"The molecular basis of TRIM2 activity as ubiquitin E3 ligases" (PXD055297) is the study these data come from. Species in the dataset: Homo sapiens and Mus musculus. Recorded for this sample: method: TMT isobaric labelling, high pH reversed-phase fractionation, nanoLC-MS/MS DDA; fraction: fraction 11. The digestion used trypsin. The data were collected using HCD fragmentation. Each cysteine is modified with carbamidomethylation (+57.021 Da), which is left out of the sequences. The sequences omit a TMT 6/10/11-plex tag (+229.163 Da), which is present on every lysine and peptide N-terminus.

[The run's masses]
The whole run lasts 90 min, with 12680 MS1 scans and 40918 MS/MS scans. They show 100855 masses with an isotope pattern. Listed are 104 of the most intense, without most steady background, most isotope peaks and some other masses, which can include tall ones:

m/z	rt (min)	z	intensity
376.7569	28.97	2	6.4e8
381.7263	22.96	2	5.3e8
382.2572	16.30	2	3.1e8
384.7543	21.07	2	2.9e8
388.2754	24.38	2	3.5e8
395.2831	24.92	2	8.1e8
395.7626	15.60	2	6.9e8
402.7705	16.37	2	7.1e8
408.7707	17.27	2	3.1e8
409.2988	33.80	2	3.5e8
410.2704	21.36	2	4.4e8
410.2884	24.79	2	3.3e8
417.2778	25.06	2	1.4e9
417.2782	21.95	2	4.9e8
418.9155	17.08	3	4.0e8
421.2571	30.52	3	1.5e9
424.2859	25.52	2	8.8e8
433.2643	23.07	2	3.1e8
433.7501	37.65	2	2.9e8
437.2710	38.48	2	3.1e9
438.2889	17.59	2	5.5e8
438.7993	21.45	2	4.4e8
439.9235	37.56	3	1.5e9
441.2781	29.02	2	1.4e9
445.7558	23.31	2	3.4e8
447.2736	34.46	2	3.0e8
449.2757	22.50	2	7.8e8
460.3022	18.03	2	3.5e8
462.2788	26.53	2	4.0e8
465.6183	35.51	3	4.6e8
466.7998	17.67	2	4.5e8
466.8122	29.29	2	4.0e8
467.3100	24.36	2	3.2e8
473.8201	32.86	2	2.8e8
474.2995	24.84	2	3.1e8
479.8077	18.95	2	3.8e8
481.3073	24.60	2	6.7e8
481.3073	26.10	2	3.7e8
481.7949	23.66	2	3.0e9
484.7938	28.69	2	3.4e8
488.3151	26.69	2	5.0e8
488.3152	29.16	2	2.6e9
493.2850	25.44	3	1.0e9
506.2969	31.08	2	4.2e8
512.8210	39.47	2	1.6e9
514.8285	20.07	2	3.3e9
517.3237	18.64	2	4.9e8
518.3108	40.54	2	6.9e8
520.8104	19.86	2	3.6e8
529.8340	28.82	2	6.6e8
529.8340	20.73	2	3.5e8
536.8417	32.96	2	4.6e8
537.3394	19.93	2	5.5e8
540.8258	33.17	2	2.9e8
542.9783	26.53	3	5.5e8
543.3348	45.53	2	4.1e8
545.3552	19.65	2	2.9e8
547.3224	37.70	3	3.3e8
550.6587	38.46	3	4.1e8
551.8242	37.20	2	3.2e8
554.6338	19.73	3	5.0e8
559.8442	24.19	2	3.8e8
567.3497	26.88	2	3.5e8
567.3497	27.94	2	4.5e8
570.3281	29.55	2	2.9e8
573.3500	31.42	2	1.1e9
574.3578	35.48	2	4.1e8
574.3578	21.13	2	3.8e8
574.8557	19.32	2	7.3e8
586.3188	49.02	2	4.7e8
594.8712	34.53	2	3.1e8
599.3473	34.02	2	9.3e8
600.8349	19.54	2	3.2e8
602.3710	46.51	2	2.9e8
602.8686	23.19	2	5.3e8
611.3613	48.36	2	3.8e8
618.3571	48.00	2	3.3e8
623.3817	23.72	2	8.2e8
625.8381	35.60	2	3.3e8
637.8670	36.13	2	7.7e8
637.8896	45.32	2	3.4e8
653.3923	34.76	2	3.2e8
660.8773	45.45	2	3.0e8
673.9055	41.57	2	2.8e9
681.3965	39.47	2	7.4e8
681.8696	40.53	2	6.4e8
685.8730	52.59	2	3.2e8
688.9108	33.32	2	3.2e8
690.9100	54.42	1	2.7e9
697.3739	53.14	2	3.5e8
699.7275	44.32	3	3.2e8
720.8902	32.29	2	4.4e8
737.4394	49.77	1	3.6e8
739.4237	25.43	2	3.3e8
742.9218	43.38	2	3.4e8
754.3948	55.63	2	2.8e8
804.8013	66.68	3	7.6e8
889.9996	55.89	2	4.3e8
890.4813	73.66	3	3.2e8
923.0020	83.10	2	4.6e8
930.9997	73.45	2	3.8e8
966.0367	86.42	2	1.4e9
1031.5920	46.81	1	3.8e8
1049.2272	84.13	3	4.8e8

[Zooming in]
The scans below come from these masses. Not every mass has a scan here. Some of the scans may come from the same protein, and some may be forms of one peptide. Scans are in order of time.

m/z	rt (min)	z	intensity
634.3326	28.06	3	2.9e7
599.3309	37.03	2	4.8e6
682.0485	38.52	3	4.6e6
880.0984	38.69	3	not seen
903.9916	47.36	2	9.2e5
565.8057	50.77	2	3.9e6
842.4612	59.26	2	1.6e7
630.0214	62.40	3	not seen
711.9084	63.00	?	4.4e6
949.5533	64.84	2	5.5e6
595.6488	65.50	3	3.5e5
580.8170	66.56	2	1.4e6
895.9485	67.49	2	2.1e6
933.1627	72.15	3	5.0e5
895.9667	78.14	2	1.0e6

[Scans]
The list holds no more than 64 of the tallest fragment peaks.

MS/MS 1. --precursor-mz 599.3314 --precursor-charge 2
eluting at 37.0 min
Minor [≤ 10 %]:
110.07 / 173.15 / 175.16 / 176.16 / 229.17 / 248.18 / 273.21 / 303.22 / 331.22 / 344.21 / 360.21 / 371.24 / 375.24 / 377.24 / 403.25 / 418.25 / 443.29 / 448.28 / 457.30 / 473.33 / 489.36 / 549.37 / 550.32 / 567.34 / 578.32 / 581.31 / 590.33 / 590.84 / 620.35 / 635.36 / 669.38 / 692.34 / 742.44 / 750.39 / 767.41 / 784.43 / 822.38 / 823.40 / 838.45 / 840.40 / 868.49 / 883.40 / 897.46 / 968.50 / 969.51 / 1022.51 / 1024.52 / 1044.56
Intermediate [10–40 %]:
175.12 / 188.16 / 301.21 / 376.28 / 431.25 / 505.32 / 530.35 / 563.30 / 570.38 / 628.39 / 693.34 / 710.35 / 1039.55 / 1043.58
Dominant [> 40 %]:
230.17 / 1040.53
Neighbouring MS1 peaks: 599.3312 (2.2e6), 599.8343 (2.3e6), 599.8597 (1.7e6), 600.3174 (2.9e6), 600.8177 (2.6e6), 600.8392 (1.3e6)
Proposed peptide: ATGM[Oxidation]SEK (85%) or other (15%)
Annotated peaks:
tag ion	230.17
y1	376.28
y2	505.32
b5	693.34
b1	301.21
a1	273.21
precursor-CH4SO++	567.34
b6	822.38
y6	897.46

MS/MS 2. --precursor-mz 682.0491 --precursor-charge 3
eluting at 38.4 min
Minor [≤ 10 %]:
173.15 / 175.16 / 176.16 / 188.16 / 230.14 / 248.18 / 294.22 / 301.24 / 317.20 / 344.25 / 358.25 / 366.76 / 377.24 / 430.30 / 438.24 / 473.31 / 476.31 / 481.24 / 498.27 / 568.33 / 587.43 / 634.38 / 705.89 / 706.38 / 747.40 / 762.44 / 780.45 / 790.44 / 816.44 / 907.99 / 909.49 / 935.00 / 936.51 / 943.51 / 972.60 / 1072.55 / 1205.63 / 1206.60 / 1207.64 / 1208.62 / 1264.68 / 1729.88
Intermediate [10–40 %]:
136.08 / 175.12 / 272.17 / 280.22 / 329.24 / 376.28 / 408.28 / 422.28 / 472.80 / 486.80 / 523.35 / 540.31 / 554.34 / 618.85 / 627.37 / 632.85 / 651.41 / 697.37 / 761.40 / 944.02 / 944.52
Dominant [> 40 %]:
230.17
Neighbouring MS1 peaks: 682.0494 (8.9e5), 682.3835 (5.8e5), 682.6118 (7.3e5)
Proposed peptide: KQQEYEEQFK (99%)
Annotated peaks:
tag ion	230.17
y1	376.28
b4++	486.80
y2	523.35
b6++	632.85
immonium Y	136.08
b7++	697.37
b3++	422.28
y3	651.41
b8++	761.40
y4	780.45
b1	587.43
b5++	568.33
y5	909.49
b2++	358.25
b1++	294.22
y3-NH3	634.38
y4-H2O	762.44
y6	1072.55
b4	972.60
b6	1264.68

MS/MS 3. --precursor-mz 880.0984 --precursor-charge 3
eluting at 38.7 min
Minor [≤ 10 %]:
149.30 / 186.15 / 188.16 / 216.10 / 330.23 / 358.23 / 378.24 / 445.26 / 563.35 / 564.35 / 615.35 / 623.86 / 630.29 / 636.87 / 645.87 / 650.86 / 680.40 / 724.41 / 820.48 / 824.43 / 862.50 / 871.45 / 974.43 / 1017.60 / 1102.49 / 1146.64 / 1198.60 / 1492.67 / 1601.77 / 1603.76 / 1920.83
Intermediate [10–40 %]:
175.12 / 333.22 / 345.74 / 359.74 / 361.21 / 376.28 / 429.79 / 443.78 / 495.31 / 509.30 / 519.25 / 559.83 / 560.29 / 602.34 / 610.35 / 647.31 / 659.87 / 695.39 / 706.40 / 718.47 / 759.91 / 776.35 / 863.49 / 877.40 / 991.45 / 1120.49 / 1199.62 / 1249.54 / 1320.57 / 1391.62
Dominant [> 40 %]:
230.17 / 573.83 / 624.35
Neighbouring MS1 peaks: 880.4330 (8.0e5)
Proposed peptide: MKPAMETAAEENTEQSQER (99%)
Annotated peaks:
tag ion	230.17
b7++	624.35
b6++	573.83
b8++	659.87
b4++	443.78
y1	175.12
b9++	695.39
y8	991.45
b5++	509.30
y9	1120.49
y11	1320.57
b2++	359.74
y5	647.31
b10++	759.91
b2	718.47
y10	1249.54
b1	361.21
y12	1391.62
y7	877.40
y4	519.25
a1	333.22
y6	776.35
y17	1920.83
b8-H2O++	650.86
y8-NH3	974.43
y13	1492.67
b6	1146.64
y5-NH3	630.29
b5	1017.60
int(NT)	216.10
b7-H2O++	615.35
b11++	824.43
y9-H2O	1102.49

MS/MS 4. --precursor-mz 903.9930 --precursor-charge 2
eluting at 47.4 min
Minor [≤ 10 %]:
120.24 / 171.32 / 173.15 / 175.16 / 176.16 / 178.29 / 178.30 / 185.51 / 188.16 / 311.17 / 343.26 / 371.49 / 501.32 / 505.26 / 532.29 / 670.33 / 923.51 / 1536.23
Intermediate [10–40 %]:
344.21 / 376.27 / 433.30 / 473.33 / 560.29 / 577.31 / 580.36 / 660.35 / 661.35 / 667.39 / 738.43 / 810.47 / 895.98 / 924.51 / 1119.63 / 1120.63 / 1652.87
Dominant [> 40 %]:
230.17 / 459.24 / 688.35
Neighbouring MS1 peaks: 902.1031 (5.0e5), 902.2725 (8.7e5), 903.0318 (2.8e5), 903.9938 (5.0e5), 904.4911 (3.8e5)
Proposed peptide: NDTQPVNAASFGK (99%)
Annotated peaks:
tag ion	230.17
b2	459.24
b4	688.35
y1	376.27
b3	560.29
a4	660.35
y2	433.30
y4	667.39
y5	738.43
b1	344.21
y3	580.36
y9	1119.63
b4-H2O	670.33
y7	923.51
a3	532.29
int(PVN)	311.17

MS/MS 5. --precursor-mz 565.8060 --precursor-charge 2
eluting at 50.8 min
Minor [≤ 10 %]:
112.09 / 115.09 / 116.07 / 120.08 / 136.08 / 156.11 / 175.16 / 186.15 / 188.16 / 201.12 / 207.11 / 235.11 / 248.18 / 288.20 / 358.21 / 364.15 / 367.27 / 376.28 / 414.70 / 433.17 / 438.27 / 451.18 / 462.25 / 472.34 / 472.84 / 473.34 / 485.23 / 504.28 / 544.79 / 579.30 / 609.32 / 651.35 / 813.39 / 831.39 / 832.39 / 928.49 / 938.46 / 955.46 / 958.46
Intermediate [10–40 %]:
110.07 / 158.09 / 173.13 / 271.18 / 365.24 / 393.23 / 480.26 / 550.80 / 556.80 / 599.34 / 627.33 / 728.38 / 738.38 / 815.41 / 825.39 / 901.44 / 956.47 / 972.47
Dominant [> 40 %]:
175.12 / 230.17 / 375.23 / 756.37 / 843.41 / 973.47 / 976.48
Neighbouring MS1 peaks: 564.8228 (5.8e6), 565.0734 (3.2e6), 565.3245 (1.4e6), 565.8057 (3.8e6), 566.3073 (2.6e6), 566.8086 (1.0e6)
Proposed peptide: YSFESIR (99%)
Annotated peaks:
y1	175.12
tag ion	230.17
b5	843.41
b4	756.37
y3	375.23
b3	627.33
y6	738.38
b2	480.26
b5-H2O	825.39
b1	393.23
y1-NH3	158.09
a4	728.38
y2-NH3	271.18
int(SI-CO)	173.13
a5	815.41
a1	365.24
precursor-H2O++	556.80
a3	599.34
y2	288.20
y3-NH3	358.21
y5	651.35
int(SI)	201.12
immonium F	120.08
int(SFE)	364.15
int(SF)	235.11
b3-H2O	609.32
immonium R-NH3	112.09
y4	504.28
b2-H2O	462.25
immonium Y	136.08
int(SFES)	451.18
int(SF-CO)	207.11

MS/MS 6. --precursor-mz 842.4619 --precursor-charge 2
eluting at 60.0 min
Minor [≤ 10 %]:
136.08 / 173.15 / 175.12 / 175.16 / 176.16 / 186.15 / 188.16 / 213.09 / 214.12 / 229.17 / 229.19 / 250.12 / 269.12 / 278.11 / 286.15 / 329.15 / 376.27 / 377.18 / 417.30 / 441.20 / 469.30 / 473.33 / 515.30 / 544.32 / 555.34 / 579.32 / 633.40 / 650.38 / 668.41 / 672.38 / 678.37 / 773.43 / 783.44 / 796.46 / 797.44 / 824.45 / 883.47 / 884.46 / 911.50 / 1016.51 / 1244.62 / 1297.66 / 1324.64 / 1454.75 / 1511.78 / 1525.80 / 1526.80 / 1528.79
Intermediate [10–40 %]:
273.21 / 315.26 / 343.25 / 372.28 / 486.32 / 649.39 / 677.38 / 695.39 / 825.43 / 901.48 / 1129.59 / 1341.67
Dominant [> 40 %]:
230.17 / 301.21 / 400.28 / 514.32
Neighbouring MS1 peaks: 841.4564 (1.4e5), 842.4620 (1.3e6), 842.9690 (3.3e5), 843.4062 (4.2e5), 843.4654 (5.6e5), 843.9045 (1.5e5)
Proposed peptide: LPDLDQTQGALQR (99%)
Annotated peaks:
tag ion	230.17
b1	343.25
y12	1341.67
a1	315.26
y8	901.48
y10	1129.59
b3	555.34
y1	175.12
b5	783.44
y9	1016.51
y5	544.32
y8-NH3	884.46
y2-NH3	286.15
y7	773.43
b6	911.50
y11	1244.62
y12-NH3	1324.64
y8-H2O	883.47
b4	668.41
y6	672.38

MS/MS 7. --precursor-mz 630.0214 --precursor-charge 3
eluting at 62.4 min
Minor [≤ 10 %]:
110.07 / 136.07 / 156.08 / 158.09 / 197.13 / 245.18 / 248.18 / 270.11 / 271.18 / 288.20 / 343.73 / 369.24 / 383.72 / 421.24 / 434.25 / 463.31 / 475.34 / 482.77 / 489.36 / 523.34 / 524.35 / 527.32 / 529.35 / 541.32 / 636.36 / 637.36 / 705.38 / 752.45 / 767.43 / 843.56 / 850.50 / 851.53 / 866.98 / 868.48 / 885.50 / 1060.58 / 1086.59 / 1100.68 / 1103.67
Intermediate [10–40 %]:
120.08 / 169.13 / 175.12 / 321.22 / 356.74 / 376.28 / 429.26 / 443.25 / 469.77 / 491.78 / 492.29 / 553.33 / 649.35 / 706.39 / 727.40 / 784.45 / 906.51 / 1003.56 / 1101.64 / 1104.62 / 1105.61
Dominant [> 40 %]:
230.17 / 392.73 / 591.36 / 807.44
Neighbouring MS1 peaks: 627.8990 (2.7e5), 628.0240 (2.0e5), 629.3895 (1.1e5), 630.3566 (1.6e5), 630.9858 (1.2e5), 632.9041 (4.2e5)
Proposed peptide: RPSVDTPVTDVGFLR (99%)
Annotated peaks:
b5++	392.73
y5	591.36
tag ion	230.17
y7	807.44
b10++	649.35
y1	175.12
y9	1003.56
y10	1104.62
b5	784.45
y4	492.29
y8	906.51
y6	706.39
b6++	443.25
immonium F	120.08
b12++	727.40
b7++	491.78
b3-NH3	553.33
int(PV-CO)	169.13
b6-NH3	868.48
b8++	541.32
b5-NH3	767.43
b5-H2O++	383.72
y10-H2O	1086.59
b7-H2O++	482.77
int(PV)	197.13
b6-H2O++	434.25
y1-NH3	158.09
y2	288.20
b6	885.50
y2-NH3	271.18

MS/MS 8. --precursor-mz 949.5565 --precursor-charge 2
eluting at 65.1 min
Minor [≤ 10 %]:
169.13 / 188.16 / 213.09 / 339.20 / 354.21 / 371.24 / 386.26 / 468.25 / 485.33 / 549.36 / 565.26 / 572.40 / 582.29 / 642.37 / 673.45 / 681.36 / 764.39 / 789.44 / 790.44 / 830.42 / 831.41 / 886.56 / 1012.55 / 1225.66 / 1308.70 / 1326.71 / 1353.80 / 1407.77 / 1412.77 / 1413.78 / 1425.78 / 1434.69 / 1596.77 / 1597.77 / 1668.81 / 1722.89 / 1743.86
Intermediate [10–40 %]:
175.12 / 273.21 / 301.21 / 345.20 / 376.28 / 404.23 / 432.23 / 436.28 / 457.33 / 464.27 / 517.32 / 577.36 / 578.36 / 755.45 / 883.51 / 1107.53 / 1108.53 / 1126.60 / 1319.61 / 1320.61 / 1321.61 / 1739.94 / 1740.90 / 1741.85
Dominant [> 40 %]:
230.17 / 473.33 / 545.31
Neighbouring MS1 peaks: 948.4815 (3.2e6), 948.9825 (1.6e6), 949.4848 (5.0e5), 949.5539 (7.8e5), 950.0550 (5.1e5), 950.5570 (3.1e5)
Proposed peptide: DSLPLQENVTVPK (99%)
Annotated peaks:
y2	473.33
tag ion	230.17
b3	545.31
b2	432.23
a3	517.32
b1	345.20
b5	755.45
y1	376.28
b8	1126.60
a2	404.23
b6	883.51
y3	572.40
b7	1012.55
int(PLQ)	339.20
y4	673.45
int(PLQEN)	582.29
b10	1326.71
b4	642.37
b9	1225.66
y10	1353.80
b10-H2O	1308.70
int(PLQENV)	681.36
b11-H2O	1407.77
b11	1425.78
y6	886.56
Probably co-isolated: AYLPDFESGSNNPVR (2+), giving y1 175.12, y3 371.24, b2 464.27, b3 577.36, b5 789.44, y8 830.42

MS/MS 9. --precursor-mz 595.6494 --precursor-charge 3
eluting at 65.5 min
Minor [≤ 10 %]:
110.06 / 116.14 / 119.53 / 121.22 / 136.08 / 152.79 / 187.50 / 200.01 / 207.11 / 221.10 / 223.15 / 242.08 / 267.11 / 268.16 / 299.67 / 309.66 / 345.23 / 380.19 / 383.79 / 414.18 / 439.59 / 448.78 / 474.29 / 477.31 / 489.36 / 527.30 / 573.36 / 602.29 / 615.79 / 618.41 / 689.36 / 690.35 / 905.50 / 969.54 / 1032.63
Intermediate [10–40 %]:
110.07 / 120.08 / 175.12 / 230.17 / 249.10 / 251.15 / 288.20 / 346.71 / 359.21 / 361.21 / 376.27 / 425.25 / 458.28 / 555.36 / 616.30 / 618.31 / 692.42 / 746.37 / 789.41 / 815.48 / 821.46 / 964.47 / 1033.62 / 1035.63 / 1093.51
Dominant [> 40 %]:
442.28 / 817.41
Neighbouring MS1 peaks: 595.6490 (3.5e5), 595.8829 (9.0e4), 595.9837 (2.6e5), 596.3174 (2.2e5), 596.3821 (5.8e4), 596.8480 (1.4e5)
Proposed peptide: EVCAGAFEHLPGLR (99%)
Annotated peaks:
y4	442.28
b6	817.41
y5	555.36
immonium H	110.07
immonium F	120.08
b5	746.37
tag ion	230.17
b8	1093.51
y6	692.42
b3	618.31
y1	175.12
y4-NH3	425.25
a6	789.41
y7	821.46
b2	458.28
b7	964.47
b1	359.21
int(HL)	251.15
y6++	346.71
y2	288.20
int(EH-H2O)	249.10
int(FEH)	414.18
b9++	615.79
int(HL-CO)	223.15
int(EH)	267.11
y3	345.23

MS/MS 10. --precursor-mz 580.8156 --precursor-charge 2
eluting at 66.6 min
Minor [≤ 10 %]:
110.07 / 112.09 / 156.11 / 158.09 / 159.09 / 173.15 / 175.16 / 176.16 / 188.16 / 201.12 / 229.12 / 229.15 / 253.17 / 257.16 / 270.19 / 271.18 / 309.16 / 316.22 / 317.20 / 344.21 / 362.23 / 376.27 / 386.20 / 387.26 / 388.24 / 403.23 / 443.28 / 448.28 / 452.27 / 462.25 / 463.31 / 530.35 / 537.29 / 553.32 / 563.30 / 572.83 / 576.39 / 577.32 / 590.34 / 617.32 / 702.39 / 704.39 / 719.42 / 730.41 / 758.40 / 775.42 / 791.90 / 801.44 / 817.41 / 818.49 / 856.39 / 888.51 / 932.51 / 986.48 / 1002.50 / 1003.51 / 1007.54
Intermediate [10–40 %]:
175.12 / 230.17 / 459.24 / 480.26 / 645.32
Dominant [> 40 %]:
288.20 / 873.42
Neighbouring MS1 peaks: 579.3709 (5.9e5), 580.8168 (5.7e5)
Proposed peptide: NDWLDLR (99%)
Annotated peaks:
y2	288.20
b5	873.42
b2	459.24
y1	175.12
tag ion	230.17
b3	645.32
y5	702.39
b1	344.21
y2-NH3	271.18
b4	758.40
y1-NH3	158.09
a3	617.32
a4	730.41
int(LD)	229.12
a1	316.22
b5-NH3	856.39
int(LD-CO)	201.12
y3-NH3	386.20
immonium R-NH3	112.09
y6	817.41
y3	403.23
immonium W	159.09
y2-H2O	270.19

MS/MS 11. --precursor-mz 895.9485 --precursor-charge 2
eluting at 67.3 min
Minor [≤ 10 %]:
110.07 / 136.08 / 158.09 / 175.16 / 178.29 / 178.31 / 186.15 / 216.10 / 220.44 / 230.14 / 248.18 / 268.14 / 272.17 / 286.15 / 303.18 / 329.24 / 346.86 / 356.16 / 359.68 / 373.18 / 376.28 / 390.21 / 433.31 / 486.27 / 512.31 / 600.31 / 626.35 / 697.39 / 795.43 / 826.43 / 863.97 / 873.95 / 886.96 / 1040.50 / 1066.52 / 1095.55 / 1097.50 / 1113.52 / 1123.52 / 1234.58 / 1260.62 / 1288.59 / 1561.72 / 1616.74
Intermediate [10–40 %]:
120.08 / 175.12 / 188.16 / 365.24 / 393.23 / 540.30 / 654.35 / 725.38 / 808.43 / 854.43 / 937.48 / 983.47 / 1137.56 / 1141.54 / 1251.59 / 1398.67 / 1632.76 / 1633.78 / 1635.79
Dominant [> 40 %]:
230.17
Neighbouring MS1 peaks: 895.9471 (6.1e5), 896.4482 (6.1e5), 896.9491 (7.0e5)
Proposed peptide: YFNAEEGTFLSQR (99%)
Annotated peaks:
tag ion	230.17
b1	393.23
y1	175.12
a1	365.24
b5	854.43
y12	1398.67
y7	808.43
b3	654.35
y8	937.48
b4	725.38
b8	1141.54
b6	983.47
y11	1251.59
b2	540.30
immonium F	120.08
y10	1137.56
b7	1040.50
y3-NH3	373.18
a2	512.31
int(SQ)	216.10
b8-H2O	1123.52
y2	303.18
precursor-H2O++	886.96
y2-NH3	286.15
a5	826.43
y9	1066.52
y11-NH3	1234.58
y3	390.21
a4	697.39
y1-NH3	158.09
y4-NH3	486.27
b9	1288.59
a3	626.35
immonium Y	136.08

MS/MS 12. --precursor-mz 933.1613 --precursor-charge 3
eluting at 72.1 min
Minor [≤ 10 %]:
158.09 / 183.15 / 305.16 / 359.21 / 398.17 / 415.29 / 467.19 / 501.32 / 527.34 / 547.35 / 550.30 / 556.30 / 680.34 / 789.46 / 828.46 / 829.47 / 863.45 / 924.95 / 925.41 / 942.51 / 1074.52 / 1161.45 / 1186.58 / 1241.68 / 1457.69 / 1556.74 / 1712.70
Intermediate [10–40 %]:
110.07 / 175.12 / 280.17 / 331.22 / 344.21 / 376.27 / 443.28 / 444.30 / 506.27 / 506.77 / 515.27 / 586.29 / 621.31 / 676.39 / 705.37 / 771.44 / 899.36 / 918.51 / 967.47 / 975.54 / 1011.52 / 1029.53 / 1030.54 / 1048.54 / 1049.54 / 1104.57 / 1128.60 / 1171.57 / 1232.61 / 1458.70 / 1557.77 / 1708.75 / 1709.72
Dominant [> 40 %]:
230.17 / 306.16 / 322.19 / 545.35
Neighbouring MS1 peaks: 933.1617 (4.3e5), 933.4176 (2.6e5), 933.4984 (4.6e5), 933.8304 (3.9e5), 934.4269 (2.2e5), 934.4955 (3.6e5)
Proposed peptide: TLTPEGNSVIVGNTHGQLAEIDFR (99%)
Annotated peaks:
y2	322.19
tag ion	230.17
b3	545.35
y1	175.12
b2	444.30
y9 iso1	1049.54
b5	771.44
b9	1128.60
y9-H2O	1030.54
y9	1048.54
b1	331.22
immonium H	110.07
b8-H2O	1011.52
b8	1029.53
b7	942.51
int(PEGN)	398.17
b6	828.46
b10	1241.68
y4	550.30
y7	863.45
y1-NH3	158.09
y2-NH3	305.16
b3-H2O	527.34
y13	1457.69

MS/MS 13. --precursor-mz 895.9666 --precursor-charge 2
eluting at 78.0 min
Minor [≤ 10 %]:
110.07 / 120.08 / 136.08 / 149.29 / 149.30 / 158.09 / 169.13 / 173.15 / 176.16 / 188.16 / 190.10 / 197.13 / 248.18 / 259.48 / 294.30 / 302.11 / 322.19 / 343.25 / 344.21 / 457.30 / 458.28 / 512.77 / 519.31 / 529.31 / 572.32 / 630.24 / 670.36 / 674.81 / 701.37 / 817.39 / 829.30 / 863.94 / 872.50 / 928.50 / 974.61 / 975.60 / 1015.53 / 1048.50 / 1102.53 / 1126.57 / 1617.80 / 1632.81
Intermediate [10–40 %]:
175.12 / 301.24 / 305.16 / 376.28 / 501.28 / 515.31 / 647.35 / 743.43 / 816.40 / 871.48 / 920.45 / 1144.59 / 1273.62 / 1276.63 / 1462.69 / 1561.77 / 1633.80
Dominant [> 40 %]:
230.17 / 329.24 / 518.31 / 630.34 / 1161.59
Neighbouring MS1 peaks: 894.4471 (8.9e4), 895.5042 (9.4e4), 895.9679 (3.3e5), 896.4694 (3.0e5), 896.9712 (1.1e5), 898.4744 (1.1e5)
Proposed peptide: VWDLQGSEEPVFR (99%)
Annotated peaks:
tag ion	230.17
b3	630.34
y10	1161.59
y4	518.31
b1	329.24
a1	301.24
y12	1462.69
y1	175.12
b5	871.48
y5	647.35
y2-NH3	305.16
b4	743.43
y4-NH3	501.28
y8	920.45
b9	1273.62
b2	515.31
b8	1144.59
y9	1048.50
int(PV)	197.13
y2	322.19
b8-H2O	1126.57
int(PV-CO)	169.13
int(WD)	302.11
b6	928.50
y1-NH3	158.09
b7	1015.53
immonium F	120.08

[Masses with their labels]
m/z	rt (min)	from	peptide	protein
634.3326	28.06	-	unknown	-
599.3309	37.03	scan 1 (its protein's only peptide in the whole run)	ATGM[Oxidation]SEK	LRP4 (rests on one peptide)
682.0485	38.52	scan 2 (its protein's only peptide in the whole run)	KQQEYEEQFK	Psme3ip1 (rests on one peptide)
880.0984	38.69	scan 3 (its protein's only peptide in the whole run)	MKPAMETAAEENTEQSQER	Gpm6b (rests on one peptide)
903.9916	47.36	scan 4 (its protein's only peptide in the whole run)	NDTQPVNAASFGK	Rfx4 (rests on one peptide)
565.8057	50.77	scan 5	YSFESIR	Lrrc8a
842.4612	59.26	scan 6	LPDLDQTQGALQR	Wdr74
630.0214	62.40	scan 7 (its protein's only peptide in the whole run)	RPSVDTPVTDVGFLR	Begain (rests on one peptide)
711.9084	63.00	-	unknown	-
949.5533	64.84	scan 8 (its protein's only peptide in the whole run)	DSLPLQENVTVPK	Kif2c (rests on one peptide)
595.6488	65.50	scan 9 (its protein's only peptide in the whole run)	EVCAGAFEHLPGLR	Tpbg (rests on one peptide)
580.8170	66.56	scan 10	NDWLDLR	Wdr74
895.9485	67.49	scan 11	YFNAEEGTFLSQR	Wdr74
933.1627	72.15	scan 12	TLTPEGNSVIVGNTHGQLAEIDFR	Wdr74
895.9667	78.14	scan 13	VWDLQGSEEPVFR	Wdr74

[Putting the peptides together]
- Scans 6, 10, 11, 12 and 13: 5 peptides of WD repeat-containing protein 74 (Wdr74, Q8VCG3). These scans cover residues 69-81, 157-169, 175-181, 234-257 and 360-372 of its 384 residues.